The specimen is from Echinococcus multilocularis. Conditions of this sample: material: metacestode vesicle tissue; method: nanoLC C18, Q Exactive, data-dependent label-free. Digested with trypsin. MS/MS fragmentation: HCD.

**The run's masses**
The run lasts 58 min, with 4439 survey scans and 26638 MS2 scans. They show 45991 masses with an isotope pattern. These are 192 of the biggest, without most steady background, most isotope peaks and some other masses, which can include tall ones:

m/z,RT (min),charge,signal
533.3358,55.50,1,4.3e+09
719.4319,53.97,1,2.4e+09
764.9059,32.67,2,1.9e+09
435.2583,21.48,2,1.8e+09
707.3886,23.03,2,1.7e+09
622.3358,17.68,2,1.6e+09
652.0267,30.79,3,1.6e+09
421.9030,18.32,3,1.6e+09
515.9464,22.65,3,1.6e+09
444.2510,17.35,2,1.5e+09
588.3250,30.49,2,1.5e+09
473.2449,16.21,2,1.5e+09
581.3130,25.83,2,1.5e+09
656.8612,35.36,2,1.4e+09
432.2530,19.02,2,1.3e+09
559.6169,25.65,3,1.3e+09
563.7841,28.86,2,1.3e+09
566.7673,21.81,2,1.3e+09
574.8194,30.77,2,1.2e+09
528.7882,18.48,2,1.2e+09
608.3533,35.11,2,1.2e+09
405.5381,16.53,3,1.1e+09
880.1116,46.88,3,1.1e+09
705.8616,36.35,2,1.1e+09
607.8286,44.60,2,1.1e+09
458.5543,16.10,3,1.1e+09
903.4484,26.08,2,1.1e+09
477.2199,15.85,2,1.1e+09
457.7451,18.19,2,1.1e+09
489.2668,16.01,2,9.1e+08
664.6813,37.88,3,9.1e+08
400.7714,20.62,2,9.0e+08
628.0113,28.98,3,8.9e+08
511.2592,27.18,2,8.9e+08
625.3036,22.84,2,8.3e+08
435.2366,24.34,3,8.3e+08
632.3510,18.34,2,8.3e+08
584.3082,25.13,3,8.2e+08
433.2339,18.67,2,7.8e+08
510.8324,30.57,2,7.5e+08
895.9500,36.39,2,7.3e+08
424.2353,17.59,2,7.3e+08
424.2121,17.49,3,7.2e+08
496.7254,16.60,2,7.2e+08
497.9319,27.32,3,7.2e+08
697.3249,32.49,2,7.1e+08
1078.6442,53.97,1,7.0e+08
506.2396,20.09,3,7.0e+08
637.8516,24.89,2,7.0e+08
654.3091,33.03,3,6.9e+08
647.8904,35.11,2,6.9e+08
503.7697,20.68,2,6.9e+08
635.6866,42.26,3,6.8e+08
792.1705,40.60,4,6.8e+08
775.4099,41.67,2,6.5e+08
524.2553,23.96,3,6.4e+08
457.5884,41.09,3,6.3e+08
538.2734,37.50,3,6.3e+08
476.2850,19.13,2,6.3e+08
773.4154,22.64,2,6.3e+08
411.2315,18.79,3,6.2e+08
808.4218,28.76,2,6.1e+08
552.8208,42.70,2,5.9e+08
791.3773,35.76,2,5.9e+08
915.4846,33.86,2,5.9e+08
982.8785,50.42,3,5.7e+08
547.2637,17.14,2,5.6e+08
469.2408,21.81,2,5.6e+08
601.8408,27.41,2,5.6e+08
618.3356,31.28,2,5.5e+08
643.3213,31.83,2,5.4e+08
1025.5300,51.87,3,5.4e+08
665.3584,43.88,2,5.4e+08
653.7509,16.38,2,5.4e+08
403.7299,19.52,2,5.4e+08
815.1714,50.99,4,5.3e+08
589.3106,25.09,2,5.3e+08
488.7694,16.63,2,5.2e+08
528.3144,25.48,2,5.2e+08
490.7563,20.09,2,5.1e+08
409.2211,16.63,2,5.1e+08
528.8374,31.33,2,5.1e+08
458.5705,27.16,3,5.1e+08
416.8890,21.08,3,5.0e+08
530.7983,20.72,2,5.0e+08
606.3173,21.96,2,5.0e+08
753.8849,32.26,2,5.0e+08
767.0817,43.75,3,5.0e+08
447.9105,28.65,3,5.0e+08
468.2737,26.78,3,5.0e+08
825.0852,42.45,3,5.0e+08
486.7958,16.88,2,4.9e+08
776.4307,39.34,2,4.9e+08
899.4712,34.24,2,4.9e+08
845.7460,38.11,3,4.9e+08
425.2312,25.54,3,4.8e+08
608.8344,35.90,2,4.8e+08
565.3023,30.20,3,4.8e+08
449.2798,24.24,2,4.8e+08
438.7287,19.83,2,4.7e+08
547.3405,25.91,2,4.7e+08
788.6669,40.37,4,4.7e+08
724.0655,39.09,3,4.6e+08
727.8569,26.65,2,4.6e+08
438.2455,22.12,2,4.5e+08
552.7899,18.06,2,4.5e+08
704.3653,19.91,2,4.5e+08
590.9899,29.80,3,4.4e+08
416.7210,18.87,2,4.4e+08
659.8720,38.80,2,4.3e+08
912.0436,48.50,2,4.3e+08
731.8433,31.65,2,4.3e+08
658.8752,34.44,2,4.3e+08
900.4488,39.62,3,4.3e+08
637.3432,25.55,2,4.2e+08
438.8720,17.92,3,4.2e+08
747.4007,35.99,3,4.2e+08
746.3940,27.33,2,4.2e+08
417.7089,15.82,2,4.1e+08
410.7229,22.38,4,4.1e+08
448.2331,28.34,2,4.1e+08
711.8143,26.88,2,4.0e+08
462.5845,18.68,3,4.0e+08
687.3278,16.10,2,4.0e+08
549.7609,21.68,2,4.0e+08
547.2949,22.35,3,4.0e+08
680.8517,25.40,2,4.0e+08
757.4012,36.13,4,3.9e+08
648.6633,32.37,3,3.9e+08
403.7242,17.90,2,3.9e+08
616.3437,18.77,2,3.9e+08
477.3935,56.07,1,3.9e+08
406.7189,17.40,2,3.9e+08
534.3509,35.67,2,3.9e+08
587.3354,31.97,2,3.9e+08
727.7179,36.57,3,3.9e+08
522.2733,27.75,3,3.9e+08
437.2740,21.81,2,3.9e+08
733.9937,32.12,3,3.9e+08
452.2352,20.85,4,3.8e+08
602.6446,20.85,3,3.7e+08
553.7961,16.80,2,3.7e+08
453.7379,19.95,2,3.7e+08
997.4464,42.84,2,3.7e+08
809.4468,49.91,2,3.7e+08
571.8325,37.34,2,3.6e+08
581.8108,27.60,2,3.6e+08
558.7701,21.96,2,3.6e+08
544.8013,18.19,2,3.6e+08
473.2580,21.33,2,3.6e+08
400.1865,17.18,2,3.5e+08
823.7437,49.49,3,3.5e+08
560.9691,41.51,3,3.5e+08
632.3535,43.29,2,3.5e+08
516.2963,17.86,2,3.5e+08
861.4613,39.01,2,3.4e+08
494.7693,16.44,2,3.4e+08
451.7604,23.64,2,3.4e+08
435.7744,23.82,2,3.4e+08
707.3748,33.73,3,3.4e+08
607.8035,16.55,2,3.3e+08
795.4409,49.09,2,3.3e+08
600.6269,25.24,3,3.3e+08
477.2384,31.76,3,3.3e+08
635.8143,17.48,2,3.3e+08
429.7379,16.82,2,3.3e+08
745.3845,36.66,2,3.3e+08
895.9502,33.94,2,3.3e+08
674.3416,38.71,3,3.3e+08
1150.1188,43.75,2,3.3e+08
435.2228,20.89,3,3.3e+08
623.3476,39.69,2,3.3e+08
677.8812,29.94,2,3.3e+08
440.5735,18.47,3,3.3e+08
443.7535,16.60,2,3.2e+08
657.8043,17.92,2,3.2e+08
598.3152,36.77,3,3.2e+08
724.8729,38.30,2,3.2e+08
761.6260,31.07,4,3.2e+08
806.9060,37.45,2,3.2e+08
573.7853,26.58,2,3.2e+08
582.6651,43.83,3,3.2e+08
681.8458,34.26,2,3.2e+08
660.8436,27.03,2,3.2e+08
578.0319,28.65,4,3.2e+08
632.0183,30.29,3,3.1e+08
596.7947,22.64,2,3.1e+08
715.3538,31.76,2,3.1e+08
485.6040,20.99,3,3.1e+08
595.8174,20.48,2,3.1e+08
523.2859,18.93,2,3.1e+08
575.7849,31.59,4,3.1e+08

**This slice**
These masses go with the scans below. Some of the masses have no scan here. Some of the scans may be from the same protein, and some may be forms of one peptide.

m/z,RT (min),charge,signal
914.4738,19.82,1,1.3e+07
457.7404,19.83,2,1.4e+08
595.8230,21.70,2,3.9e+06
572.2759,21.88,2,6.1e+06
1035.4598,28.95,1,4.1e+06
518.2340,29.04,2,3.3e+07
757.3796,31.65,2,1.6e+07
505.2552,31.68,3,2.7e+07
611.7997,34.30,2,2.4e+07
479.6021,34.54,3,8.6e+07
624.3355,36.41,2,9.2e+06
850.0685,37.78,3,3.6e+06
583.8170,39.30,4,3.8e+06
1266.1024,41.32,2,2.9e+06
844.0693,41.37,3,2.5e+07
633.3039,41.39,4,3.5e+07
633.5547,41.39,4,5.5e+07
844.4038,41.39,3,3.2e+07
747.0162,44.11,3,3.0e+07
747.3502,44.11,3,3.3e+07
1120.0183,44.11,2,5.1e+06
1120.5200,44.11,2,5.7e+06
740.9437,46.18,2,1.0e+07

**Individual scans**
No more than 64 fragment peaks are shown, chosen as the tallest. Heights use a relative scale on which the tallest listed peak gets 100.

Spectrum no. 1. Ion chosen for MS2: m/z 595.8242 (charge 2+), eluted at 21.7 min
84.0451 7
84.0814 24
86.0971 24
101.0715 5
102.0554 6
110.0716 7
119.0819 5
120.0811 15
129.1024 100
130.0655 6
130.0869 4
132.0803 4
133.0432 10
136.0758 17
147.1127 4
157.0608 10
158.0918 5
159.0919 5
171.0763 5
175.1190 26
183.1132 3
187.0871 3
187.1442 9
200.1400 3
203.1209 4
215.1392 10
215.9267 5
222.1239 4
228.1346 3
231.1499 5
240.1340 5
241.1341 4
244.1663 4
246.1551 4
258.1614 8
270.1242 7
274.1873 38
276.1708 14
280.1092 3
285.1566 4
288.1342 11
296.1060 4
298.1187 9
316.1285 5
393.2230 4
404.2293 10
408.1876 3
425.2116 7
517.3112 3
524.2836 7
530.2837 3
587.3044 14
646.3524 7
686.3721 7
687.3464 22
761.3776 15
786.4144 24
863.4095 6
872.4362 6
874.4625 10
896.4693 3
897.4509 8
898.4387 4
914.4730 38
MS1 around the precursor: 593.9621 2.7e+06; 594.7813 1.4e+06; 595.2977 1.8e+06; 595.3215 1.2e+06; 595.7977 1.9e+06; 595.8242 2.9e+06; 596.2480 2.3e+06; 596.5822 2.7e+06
Best match: FKQVYVSYR as its M+1 isotope, probability 0.99
Assigned peaks:
175.1190 y1
425.2116 y3
524.2836 y4
687.3464 y5
786.4144 y6
914.4730 y7
276.1708 b2
404.2293 b3
158.0918 y1-NH3
408.1876 y3-NH3
896.4693 y7-H2O
897.4509 y7-NH3
258.1614 b2-H2O
84.0451 Q-NH3 immonium
84.0814 K-NH3 immonium
101.0715 Q immonium
120.0811 F immonium
136.0758 Y immonium

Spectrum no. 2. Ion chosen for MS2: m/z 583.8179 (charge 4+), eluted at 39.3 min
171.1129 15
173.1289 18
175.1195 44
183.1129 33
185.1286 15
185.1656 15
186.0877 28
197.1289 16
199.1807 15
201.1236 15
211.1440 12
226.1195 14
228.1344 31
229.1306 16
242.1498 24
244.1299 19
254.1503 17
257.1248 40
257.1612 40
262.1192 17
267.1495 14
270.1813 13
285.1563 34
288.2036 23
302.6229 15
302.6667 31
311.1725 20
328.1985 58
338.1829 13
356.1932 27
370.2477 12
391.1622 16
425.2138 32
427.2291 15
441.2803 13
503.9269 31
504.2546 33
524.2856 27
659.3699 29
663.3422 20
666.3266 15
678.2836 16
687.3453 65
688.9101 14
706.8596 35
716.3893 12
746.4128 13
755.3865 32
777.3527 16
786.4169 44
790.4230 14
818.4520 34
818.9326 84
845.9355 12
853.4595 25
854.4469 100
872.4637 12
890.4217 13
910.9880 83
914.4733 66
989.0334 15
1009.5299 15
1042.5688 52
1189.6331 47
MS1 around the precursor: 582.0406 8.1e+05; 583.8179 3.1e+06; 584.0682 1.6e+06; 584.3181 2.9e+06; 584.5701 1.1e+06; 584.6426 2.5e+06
Best match: GVAGAGVLAGFDKFKQVYVSYR, probability 0.99
Assigned peaks:
175.1195 y1
338.1829 y2
425.2138 y3
524.2856 y4
687.3453 y5
786.4169 y6
914.4733 y7
1042.5688 y8
1189.6331 y9
659.3699 y10²⁺
790.4230 y12²⁺
818.9326 y13²⁺
854.4469 y14²⁺
910.9880 y15²⁺
989.0334 y17²⁺
228.1344 b3
285.1563 b4
356.1932 b5
845.9355 y14-NH3²⁺
257.1612 a4
328.1985 a5
171.1129 int. VA
185.1286 int. LA
186.0877 int. GAG
242.1498 int. LAG
244.1299 int. DK
257.1248 int. AGAG
270.1813 int. GVL
391.1622 int. AGFD

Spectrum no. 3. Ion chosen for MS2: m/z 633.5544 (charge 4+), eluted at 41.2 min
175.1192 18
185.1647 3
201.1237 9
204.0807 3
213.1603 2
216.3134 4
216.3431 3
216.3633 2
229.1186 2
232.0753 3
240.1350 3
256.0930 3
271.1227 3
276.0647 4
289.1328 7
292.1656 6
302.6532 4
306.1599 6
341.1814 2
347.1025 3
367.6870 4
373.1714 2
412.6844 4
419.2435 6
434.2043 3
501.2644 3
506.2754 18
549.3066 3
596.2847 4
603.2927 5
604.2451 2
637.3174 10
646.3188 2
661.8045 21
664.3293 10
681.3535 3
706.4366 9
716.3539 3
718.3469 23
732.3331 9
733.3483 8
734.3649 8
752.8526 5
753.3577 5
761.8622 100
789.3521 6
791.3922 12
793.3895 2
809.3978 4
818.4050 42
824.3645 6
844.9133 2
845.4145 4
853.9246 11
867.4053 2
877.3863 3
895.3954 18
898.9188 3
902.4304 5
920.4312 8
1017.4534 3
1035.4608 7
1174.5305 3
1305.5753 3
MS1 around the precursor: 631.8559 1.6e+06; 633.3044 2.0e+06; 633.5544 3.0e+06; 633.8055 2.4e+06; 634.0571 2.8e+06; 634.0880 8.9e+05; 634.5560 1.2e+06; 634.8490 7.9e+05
Best match: YKGSLDC(cam)ALSIMRDEGPMSLMR as its M+1 isotope, probability 0.99
Assigned peaks:
175.1192 y1
306.1599 y2
419.2435 y3
506.2754 y4
637.3174 y5
734.3649 y6
367.6870 y6²⁺
791.3922 y7
920.4312 y8
1035.4608 y9
596.2847 y10²⁺
661.8045 y11²⁺
718.3469 y12²⁺
761.8622 y13²⁺
818.4050 y14²⁺
853.9246 y15²⁺
292.1656 b2
549.3066 b5
664.3293 b6
824.3645 b7
412.6844 b7²⁺
895.3954 b8
898.9188 b16²⁺
289.1328 y2-NH3
716.3539 y6-H2O
902.4304 y8-H2O
1017.4534 y9-H2O
1174.5305 y10-NH3
1305.5753 y11-NH3
752.8526 y13-H2O²⁺
809.3978 y14-H2O²⁺
844.9133 y15-H2O²⁺
845.4145 y15-NH3²⁺
646.3188 b6-H2O
877.3863 b8-H2O
867.4053 a8
201.1237 int. SL
204.0807 int. C(cam)A-CO
229.1186 int. LD
232.0753 int. C(cam)A
276.0647 int. DC(cam)
347.1025 int. DC(cam)A
373.1714 int. GSLD
753.3577 y13-H2O²⁺ iso1

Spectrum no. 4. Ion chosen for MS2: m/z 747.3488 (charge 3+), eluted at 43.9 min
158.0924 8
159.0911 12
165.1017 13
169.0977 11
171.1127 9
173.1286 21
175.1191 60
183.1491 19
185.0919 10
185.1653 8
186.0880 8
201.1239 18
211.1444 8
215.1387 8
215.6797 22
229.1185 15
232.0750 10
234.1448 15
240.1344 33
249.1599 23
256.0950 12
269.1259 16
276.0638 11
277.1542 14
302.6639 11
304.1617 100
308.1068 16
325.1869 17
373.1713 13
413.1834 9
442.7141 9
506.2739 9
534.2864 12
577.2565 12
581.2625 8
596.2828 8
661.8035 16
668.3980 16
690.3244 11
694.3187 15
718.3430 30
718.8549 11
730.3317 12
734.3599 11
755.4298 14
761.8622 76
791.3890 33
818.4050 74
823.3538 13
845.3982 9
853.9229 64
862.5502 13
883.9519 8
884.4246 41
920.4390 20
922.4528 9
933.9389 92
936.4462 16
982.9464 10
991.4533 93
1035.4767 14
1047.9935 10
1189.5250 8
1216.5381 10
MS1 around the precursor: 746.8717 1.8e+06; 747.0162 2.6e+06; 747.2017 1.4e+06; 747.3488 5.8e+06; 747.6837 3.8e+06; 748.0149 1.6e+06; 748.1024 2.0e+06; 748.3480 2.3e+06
Best match: GSLDC(cam)ALSIMRDEGPMSLMR as its M+1 isotope, probability 0.99
Assigned peaks:
175.1191 y1
506.2739 y4
791.3890 y7
920.4390 y8
596.2828 y10²⁺
661.8035 y11²⁺
718.3430 y12²⁺
761.8622 y13²⁺
818.4050 y14²⁺
853.9229 y15²⁺
933.9389 y16²⁺
991.4533 y17²⁺
1047.9935 y18²⁺
373.1713 b4
158.0924 y1-NH3
982.9464 y17-NH3²⁺
240.1344 b3-H2O
173.1286 int. SL-CO
201.1239 int. SL
229.1185 int. LD
232.0750 int. C(cam)A
276.0638 int. DC(cam)

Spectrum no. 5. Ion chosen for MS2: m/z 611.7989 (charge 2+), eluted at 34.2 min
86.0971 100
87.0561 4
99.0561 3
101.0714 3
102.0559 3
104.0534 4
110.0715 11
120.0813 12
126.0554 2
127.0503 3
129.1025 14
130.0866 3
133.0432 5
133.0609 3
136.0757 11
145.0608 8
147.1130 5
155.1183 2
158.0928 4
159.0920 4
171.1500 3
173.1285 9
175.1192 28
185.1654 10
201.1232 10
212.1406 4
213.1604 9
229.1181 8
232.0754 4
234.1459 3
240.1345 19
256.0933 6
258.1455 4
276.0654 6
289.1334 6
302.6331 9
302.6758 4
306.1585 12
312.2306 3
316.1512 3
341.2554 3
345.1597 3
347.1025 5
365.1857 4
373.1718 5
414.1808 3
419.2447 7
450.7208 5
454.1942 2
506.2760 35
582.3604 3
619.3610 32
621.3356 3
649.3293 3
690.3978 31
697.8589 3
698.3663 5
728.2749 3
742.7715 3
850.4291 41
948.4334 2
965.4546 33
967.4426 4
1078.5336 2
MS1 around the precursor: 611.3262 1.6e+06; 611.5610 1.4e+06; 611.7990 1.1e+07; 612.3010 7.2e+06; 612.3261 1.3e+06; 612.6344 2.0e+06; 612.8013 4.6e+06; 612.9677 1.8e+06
Best match: GSLDC(cam)ALSIMR, probability 0.99
Assigned peaks:
175.1192 y1
306.1585 y2
419.2447 y3
506.2760 y4
619.3610 y5
690.3978 y6
850.4291 y7
965.4546 y8
1078.5336 y9
145.0608 b2
258.1455 b3
373.1718 b4
158.0928 y1-NH3
289.1334 y2-NH3
948.4334 y8-NH3
127.0503 b2-H2O
240.1345 b3-H2O
173.1285 int. SL-CO
201.1232 int. SL
229.1181 int. LD
232.0754 int. C(cam)A
276.0654 int. DC(cam)
316.1512 int. SLD
345.1597 int. C(cam)AL
347.1025 int. DC(cam)A
86.0971 L/I immonium
104.0534 M immonium
133.0432 C(cam) immonium

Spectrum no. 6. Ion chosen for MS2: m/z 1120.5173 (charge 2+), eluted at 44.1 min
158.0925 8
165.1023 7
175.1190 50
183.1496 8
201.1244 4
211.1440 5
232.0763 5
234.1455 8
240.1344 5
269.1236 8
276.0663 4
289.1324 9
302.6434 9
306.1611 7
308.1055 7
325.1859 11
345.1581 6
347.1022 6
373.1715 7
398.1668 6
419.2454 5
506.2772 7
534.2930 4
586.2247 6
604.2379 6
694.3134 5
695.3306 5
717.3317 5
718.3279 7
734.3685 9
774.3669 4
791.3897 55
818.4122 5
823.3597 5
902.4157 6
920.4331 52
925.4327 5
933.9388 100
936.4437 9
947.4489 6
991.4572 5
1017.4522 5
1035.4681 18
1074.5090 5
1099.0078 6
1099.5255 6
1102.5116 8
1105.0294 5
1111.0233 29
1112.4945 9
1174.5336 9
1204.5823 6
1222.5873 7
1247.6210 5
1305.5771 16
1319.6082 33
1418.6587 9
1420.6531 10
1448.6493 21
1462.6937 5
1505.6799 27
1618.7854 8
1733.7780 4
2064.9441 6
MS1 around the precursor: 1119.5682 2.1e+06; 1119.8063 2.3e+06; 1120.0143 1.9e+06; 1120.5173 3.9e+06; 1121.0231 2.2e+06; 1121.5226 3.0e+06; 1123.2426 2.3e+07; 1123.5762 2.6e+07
Best match: GSLDC(cam)ALSIMRDEGPMSLMR as its M+1 isotope, probability 0.99
Assigned peaks:
175.1190 y1
306.1611 y2
419.2454 y3
506.2772 y4
734.3685 y6
791.3897 y7
920.4331 y8
1035.4681 y9
818.4122 y14²⁺
933.9388 y16²⁺
991.4572 y17²⁺
373.1715 b4
604.2379 b6
717.3317 b7
1204.5823 b11
1319.6082 b12
1448.6493 b13
1505.6799 b14
1733.7780 b16
2064.9441 b19
158.0925 y1-NH3
289.1324 y2-NH3
774.3669 y7-NH3
902.4157 y8-H2O
1017.4522 y9-H2O
1174.5336 y10-NH3
1305.5771 y11-NH3
1418.6587 y12-NH3
1618.7854 y14-NH3
925.4327 y16-NH3²⁺
240.1344 b3-H2O
586.2247 b6-H2O
1420.6531 a13
1111.0233 parent-H2O²⁺
201.1244 int. SL
232.0763 int. C(cam)A
276.0663 int. DC(cam)
345.1581 int. C(cam)AL
347.1022 int. DC(cam)A

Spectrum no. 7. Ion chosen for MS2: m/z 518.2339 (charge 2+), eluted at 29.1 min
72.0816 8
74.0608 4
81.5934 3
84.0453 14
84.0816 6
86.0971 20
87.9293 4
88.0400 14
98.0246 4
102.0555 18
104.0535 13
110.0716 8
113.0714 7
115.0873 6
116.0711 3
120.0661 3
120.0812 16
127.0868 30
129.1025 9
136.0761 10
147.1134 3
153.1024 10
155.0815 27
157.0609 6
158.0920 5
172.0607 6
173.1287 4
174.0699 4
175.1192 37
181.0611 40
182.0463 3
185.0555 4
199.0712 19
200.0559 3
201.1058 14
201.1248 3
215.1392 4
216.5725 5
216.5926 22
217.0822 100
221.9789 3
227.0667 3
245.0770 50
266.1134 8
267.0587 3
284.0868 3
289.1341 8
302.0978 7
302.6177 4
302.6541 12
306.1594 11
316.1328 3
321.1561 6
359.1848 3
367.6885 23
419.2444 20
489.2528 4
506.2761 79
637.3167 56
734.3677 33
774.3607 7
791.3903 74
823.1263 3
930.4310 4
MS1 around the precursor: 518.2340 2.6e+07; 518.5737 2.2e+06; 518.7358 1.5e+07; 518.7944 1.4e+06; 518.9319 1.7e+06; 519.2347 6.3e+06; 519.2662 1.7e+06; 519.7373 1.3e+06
Best match: DEGPMSLMR, probability 0.99
Assigned peaks:
175.1192 y1
306.1594 y2
419.2444 y3
506.2761 y4
637.3167 y5
734.3677 y6
367.6885 y6²⁺
791.3903 y7
245.0770 b2
302.0978 b3
158.0920 y1-NH3
289.1341 y2-NH3
489.2528 y4-NH3
774.3607 y7-NH3
227.0667 b2-H2O
284.0868 b3-H2O
88.0400 a1
217.0822 a2
127.0868 int. GP-CO
155.0815 int. GP
173.1287 int. SL-CO
201.1248 int. SL
316.1328 int. PMS
84.0453 E-H2O immonium
86.0971 L/I immonium
102.0555 E immonium
104.0535 M immonium

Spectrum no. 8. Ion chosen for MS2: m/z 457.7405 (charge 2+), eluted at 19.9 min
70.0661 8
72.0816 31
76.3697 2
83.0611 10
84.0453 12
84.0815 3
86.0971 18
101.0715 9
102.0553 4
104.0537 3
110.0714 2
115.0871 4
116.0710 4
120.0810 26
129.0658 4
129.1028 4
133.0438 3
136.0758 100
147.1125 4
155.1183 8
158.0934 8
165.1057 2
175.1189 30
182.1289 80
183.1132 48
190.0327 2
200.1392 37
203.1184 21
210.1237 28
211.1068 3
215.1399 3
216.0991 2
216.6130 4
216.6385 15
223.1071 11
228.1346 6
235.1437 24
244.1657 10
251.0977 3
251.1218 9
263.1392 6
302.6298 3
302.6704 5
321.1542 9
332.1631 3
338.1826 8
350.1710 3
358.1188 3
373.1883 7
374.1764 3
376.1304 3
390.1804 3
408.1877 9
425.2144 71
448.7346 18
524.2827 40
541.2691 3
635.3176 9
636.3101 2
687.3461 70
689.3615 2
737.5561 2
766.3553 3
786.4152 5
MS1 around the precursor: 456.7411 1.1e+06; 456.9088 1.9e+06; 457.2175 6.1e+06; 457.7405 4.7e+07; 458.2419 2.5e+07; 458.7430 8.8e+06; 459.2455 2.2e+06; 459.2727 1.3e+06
Compared with scan 2, the neutral mass is about 1417.78 Da lighter. The peaks in common include that scan's y1, y2, y3, y4, y5 and y6.
Best match: QVYVSYR, probability 0.99
Assigned peaks:
175.1189 y1
338.1826 y2
425.2144 y3
524.2827 y4
687.3461 y5
786.4152 y6
228.1346 b2
158.0934 y1-NH3
321.1542 y2-NH3
408.1877 y3-NH3
210.1237 b2-H2O
211.1068 b2-NH3
373.1883 b3-H2O
101.0715 a1
200.1392 a2
448.7346 parent-H2O²⁺
235.1437 int. VY-CO
263.1392 int. VY
332.1631 int. YVS-H2O
350.1710 int. YVS
72.0816 V immonium
84.0453 Q-NH3 immonium
136.0758 Y immonium

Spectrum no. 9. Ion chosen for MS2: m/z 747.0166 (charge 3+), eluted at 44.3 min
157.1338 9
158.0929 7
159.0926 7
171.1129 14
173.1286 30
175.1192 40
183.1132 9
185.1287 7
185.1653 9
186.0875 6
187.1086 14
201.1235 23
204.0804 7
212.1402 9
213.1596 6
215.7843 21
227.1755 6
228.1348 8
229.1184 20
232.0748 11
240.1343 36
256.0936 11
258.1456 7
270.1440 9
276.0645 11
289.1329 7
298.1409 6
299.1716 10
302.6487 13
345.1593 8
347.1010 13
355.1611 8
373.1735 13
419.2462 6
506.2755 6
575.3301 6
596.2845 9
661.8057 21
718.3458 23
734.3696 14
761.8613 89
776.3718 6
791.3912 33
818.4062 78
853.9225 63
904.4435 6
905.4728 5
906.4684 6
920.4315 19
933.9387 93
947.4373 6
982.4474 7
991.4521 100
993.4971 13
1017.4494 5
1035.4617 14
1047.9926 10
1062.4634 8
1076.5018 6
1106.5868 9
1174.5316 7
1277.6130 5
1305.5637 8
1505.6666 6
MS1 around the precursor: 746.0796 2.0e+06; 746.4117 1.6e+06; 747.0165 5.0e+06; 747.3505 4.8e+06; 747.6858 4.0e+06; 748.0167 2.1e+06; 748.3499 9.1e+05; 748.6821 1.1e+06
Against scan 5, the neutral mass is about 1016.44 Da heavier. Shared peaks include scan 5's b3, b4, y1, y3 and y4.
Best match: GSLDC(cam)ALSIMRDEGPMSLMR, probability 0.99
Assigned peaks:
175.1192 y1
419.2462 y3
506.2755 y4
734.3696 y6
791.3912 y7
920.4315 y8
1035.4617 y9
596.2845 y10²⁺
661.8057 y11²⁺
718.3458 y12²⁺
761.8613 y13²⁺
818.4062 y14²⁺
853.9225 y15²⁺
933.9387 y16²⁺
991.4521 y17²⁺
1047.9926 y18²⁺
258.1456 b3
373.1735 b4
1505.6666 b14
158.0929 y1-NH3
289.1329 y2-NH3
1017.4494 y9-H2O
1174.5316 y10-NH3
982.4474 y17-H2O²⁺
240.1343 b3-H2O
355.1611 b4-H2O
157.1338 int. AL-CO
173.1286 int. SL-CO
183.1132 int. SL-H2O
185.1287 int. AL
201.1235 int. SL
204.0804 int. C(cam)A-CO
229.1184 int. LD
232.0748 int. C(cam)A
276.0645 int. DC(cam)
345.1593 int. C(cam)AL
347.1010 int. DC(cam)A

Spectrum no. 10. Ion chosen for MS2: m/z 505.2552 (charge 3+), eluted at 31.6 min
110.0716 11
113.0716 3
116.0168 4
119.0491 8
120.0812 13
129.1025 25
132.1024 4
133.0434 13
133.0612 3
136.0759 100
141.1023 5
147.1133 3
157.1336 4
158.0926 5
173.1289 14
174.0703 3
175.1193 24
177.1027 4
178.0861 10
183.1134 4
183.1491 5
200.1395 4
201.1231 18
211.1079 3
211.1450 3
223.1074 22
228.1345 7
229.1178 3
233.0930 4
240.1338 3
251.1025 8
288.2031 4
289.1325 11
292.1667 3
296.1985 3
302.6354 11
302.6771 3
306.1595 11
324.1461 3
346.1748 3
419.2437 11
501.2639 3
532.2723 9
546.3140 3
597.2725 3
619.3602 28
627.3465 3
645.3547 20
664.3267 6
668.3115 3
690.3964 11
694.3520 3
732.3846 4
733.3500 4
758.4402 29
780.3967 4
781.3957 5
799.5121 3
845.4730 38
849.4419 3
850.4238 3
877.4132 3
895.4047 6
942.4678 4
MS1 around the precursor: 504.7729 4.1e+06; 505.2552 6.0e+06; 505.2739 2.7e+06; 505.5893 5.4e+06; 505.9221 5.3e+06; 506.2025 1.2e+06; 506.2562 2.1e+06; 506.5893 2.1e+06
Against scan 5, this peptide measures about 291.16 Da heavier. The peaks in common include scan 5's y1, y2, y3, y5, y6 and y7. Moved by the same mass: scan 5's b4 to 664.3267 (b6 here).
Best match: YKGSLDC(cam)ALSIMR, probability 0.99
Assigned peaks:
175.1193 y1
306.1595 y2
419.2437 y3
619.3602 y5
690.3964 y6
850.4238 y7
292.1667 b2
664.3267 b6
895.4047 b8
158.0926 y1-NH3
289.1325 y2-NH3
532.2723 b5-NH3
133.0434 C(cam) immonium
136.0759 Y immonium

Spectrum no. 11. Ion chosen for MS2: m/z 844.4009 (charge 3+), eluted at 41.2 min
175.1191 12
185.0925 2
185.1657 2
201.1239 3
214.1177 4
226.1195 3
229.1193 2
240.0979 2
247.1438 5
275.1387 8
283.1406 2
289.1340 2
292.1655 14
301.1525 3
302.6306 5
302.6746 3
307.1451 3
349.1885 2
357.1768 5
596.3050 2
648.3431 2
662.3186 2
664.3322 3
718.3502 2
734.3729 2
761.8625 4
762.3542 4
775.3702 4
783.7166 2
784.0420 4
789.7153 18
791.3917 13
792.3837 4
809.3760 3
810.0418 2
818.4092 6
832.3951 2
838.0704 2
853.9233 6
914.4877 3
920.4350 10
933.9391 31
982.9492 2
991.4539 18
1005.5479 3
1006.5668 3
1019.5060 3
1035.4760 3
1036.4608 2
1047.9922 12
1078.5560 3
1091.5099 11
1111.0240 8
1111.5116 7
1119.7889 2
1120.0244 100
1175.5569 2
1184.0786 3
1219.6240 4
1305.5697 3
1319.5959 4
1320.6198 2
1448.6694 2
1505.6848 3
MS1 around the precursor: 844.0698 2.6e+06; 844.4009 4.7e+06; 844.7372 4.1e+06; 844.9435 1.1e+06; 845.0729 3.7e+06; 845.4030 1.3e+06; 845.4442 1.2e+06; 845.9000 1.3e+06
Best match: YKGSLDC(cam)ALSIMRDEGPMSLMR as its M+1 isotope, probability 0.99
Assigned peaks:
175.1191 y1
734.3729 y6
791.3917 y7
920.4350 y8
1035.4760 y9
718.3502 y12²⁺
761.8625 y13²⁺
818.4092 y14²⁺
853.9233 y15²⁺
933.9391 y16²⁺
991.4539 y17²⁺
1047.9922 y18²⁺
1091.5099 y19²⁺
1120.0244 y20²⁺
1184.0786 y21²⁺
789.7153 y21³⁺
292.1655 b2
349.1885 b3
664.3322 b6
289.1340 y2-NH3
1305.5697 y11-NH3
1505.6848 y13-NH3
982.9492 y17-NH3²⁺
1111.0240 y20-H2O²⁺
1111.5116 y20-NH3²⁺
1175.5569 y21-NH3²⁺
275.1387 b2-NH3
838.0704 parent-H2O³⁺
201.1239 int. SL
229.1193 int. LD

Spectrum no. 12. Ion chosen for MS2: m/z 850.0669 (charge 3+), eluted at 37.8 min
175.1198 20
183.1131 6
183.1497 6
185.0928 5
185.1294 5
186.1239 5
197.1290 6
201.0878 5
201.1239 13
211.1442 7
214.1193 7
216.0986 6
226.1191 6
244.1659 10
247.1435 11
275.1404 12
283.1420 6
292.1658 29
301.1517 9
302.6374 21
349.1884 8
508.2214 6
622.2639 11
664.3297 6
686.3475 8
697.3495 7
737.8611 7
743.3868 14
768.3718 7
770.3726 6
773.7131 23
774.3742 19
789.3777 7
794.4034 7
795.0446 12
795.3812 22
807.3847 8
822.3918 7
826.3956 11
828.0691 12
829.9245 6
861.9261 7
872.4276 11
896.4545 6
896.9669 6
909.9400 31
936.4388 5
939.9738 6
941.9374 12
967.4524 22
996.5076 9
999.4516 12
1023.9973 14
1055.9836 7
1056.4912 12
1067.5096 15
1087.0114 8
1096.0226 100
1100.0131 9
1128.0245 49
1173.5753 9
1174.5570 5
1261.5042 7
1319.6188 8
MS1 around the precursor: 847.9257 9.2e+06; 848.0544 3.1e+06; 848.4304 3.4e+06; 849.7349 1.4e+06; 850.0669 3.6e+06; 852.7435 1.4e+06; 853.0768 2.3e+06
Best match: YKGSLDC(cam)ALSIMRDEGPMSLM(ox)R as its M+2 isotope, probability 0.55 / YKGSLDC(cam)ALSIMRDEGPM(ox)SLMR as its M+2 isotope, probability 0.45
The fragments leave the site open.
Assigned peaks (top candidate):
175.1198 y1
807.3847 y7
936.4388 y8
826.3956 y14²⁺
861.9261 y15²⁺
941.9374 y16²⁺
999.4516 y17²⁺
1055.9836 y18²⁺
1128.0245 y20²⁺
795.0446 y21³⁺
292.1658 b2
349.1884 b3
664.3297 b6
1056.4912 b19²⁺
743.3868 y7-CH4SO
789.3777 y7-H2O
872.4276 y8-CH4SO
794.4034 y14-CH4SO²⁺
829.9245 y15-CH4SO²⁺
909.9400 y16-CH4SO²⁺
967.4524 y17-CH4SO²⁺
1023.9973 y18-CH4SO²⁺
1096.0226 y20-CH4SO²⁺
275.1404 b2-NH3
828.0691 parent-CH4SO³⁺
795.3812 y21³⁺ iso1

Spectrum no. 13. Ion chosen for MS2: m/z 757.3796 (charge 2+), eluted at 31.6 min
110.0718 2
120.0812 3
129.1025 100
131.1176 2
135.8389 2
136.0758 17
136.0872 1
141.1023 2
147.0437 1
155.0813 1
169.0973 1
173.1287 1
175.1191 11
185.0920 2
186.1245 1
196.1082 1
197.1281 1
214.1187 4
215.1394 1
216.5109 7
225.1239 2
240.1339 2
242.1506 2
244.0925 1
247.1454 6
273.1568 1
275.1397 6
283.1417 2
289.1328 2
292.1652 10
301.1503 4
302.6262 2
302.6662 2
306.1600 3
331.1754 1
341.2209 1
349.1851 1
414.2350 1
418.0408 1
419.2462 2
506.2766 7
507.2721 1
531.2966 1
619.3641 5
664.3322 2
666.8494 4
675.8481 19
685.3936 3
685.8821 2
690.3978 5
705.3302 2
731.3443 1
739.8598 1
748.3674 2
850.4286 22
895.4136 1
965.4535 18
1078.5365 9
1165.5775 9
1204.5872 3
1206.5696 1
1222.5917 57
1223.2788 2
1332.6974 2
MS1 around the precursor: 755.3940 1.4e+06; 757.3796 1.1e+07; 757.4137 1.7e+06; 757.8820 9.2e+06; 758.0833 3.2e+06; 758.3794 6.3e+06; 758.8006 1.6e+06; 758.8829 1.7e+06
Same neutral mass as scan 10, in a different charge state and at about the same time. The peaks in common include scan 10's b2, b6, y1, y2, y3, y5, y6 and y7.
Best match: YKGSLDC(cam)ALSIMR, probability 0.99
Assigned peaks:
175.1191 y1
306.1600 y2
419.2462 y3
506.2766 y4
619.3641 y5
690.3978 y6
850.4286 y7
965.4535 y8
1078.5365 y9
1165.5775 y10
1222.5917 y11
675.8481 y12²⁺
292.1652 b2
349.1851 b3
664.3322 b6
289.1328 y2-NH3
1204.5872 y11-H2O
666.8494 y12-H2O²⁺
275.1397 b2-NH3
331.1754 b3-H2O
531.2966 b5-H2O
748.3674 parent-H2O²⁺
186.1245 int. KG
273.1568 int. KGS
136.0758 Y immonium

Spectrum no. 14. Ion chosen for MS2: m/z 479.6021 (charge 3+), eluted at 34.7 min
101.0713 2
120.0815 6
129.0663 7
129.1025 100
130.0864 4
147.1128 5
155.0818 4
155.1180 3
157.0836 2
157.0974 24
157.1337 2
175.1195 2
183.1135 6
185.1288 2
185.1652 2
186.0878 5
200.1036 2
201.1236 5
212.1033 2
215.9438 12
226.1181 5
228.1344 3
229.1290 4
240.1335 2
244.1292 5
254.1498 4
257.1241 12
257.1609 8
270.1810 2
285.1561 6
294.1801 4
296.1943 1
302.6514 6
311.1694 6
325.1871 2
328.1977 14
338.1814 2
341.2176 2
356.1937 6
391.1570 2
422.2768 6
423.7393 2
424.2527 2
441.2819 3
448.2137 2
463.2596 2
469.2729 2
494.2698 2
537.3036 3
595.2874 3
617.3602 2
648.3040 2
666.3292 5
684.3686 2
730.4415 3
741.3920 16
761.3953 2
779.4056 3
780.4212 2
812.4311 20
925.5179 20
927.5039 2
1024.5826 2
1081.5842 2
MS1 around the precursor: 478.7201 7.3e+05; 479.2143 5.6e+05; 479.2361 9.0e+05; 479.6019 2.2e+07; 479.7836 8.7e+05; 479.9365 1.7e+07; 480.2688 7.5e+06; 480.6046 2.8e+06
Relative to scan 2, the neutral mass is about 895.46 Da lighter. Shared peaks include scan 2's b3, b4 and b5. Shifted by that mass, divided by the ion's charge: scan 2's y8 to 147.1128 (y1 here), y9 to 294.1801 (y2 here), y15²⁺ to 463.2596 (y8²⁺ here).
Best match: GVAGAGVLAGFDKFK, probability 0.99
Assigned peaks:
147.1128 y1
294.1801 y2
422.2768 y3
537.3036 y4
684.3686 y5
741.3920 y6
812.4311 y7
925.5179 y8
463.2596 y8²⁺
1024.5826 y9
157.0974 b2
228.1344 b3
285.1561 b4
356.1937 b5
130.0864 y1-NH3
338.1814 b5-H2O
494.2698 b7-H2O
129.1025 a2
257.1609 a4
328.1977 a5
101.0713 int. AG-CO
129.0663 int. AG
157.1337 int. LA-CO
185.1288 int. LA
186.0878 int. GAG
200.1036 int. AGA
244.1292 int. DK
257.1241 int. AGAG
270.1810 int. GVL
341.2176 int. AGVL
120.0815 F immonium

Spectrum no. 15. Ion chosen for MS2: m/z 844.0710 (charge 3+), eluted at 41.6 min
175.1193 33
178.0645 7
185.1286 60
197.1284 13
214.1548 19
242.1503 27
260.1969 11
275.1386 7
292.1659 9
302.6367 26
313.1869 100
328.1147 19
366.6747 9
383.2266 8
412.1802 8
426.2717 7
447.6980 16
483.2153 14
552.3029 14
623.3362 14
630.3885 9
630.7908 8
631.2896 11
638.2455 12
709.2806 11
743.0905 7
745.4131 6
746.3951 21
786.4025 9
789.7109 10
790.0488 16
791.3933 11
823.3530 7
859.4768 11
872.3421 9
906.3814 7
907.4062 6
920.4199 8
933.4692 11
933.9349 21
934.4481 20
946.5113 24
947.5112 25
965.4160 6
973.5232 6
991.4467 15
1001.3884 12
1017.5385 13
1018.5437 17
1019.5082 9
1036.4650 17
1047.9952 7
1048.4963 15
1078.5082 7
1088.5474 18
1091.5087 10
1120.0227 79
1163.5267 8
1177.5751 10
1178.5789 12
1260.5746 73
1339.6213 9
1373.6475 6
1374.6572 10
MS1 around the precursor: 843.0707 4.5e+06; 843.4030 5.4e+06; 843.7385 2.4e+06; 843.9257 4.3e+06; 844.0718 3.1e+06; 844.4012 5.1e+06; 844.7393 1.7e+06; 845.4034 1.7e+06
Compared with scan 9, the neutral mass is about 291.16 Da heavier. Shared peaks include that scan's y1, y7, y8, y16²⁺, y17²⁺ and y18²⁺.
Best match: YKGSLDC(cam)ALSIMRDEGPMSLMR, probability 0.90
Assigned peaks:
175.1193 y1
791.3933 y7
920.4199 y8
933.9349 y16²⁺
991.4467 y17²⁺
1047.9952 y18²⁺
1091.5087 y19²⁺
1120.0227 y20²⁺
789.7109 y21³⁺
292.1659 b2
1339.6213 b12
275.1386 b2-NH3
790.0488 y21³⁺ iso1
1048.4963 y18²⁺ iso1

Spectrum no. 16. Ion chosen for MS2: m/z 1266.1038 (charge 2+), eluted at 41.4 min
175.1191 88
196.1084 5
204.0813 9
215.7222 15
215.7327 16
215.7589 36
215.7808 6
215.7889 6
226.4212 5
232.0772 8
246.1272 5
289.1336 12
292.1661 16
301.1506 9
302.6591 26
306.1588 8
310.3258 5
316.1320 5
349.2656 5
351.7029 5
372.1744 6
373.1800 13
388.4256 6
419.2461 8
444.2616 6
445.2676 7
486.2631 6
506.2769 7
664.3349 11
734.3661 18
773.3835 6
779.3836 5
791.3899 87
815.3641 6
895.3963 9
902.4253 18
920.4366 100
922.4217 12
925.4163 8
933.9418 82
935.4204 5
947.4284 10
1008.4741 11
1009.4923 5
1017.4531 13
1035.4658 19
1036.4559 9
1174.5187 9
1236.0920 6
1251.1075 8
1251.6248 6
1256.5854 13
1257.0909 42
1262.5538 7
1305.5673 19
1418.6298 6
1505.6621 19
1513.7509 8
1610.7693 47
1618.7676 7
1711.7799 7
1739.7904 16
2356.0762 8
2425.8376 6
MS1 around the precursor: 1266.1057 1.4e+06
Best match: YKGSLDC(cam)ALSIMRDEGPMSLMR as its M+1 isotope, probability 0.99
Assigned peaks:
175.1191 y1
306.1588 y2
419.2461 y3
506.2769 y4
734.3661 y6
791.3899 y7
920.4366 y8
1035.4658 y9
933.9418 y16²⁺
292.1661 b2
664.3349 b6
895.3963 b8
1008.4741 b9
1610.7693 b14
1739.7904 b15
947.4284 b17²⁺
2356.0762 b21
289.1336 y2-NH3
773.3835 y7-H2O
902.4253 y8-H2O
1017.4531 y9-H2O
1174.5187 y10-NH3
1305.5673 y11-NH3
1618.7676 y14-NH3
925.4163 y16-NH3²⁺
1256.5854 parent-H2O²⁺
1257.0909 parent-NH3²⁺
204.0813 int. C(cam)A-CO
232.0772 int. C(cam)A
316.1320 int. PMS

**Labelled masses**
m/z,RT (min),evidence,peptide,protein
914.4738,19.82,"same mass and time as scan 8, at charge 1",QVYVSYR,ADP/ATP translocase (A0A068Y8Z3)
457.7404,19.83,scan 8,QVYVSYR,ADP/ATP translocase (A0A068Y8Z3)
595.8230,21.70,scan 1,FKQVYVSYR as its M+1 isotope,ADP/ATP translocase (A0A068Y8Z3)
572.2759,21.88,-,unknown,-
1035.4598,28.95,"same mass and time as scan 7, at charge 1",DEGPMSLMR,ADP/ATP translocase (A0A068Y8Z3)
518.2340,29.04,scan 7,DEGPMSLMR,ADP/ATP translocase (A0A068Y8Z3)
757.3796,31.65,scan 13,YKGSLDC(cam)ALSIMR,ADP/ATP translocase (A0A068Y8Z3)
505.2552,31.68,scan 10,YKGSLDC(cam)ALSIMR,ADP/ATP translocase (A0A068Y8Z3)
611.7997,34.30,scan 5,GSLDC(cam)ALSIMR,ADP/ATP translocase (A0A068Y8Z3)
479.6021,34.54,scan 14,GVAGAGVLAGFDKFK,ADP/ATP translocase (A0A068Y8Z3)
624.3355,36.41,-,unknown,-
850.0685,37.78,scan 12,YKGSLDC(cam)ALSIMRDEGPMSLM(ox)R as its M+2 isotope (site uncertain),ADP/ATP translocase (A0A068Y8Z3)
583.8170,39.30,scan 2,GVAGAGVLAGFDKFKQVYVSYR,ADP/ATP translocase (A0A068Y8Z3)
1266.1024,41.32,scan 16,YKGSLDC(cam)ALSIMRDEGPMSLMR as its M+1 isotope,ADP/ATP translocase (A0A068Y8Z3)
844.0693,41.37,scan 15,YKGSLDC(cam)ALSIMRDEGPMSLMR,ADP/ATP translocase (A0A068Y8Z3)
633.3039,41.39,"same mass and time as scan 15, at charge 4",YKGSLDC(cam)ALSIMRDEGPMSLMR,ADP/ATP translocase (A0A068Y8Z3)
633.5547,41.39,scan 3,YKGSLDC(cam)ALSIMRDEGPMSLMR as its M+1 isotope,ADP/ATP translocase (A0A068Y8Z3)
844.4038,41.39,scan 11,YKGSLDC(cam)ALSIMRDEGPMSLMR as its M+1 isotope,ADP/ATP translocase (A0A068Y8Z3)
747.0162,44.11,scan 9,GSLDC(cam)ALSIMRDEGPMSLMR,ADP/ATP translocase (A0A068Y8Z3)
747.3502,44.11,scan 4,GSLDC(cam)ALSIMRDEGPMSLMR as its M+1 isotope,ADP/ATP translocase (A0A068Y8Z3)
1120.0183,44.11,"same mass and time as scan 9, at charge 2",GSLDC(cam)ALSIMRDEGPMSLMR,ADP/ATP translocase (A0A068Y8Z3)
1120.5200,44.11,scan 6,GSLDC(cam)ALSIMRDEGPMSLMR as its M+1 isotope,ADP/ATP translocase (A0A068Y8Z3)
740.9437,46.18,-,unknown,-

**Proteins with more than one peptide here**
- Scans 1, 2, 3, 4, 5, 6, 7, 8, 9, 10, 11, 12, 13, 14, 15 and 16: 9 peptides of ADP/ATP translocase (A0A068Y8Z3). These scans cover residues 287-308 and 317-338 of its 344 residues.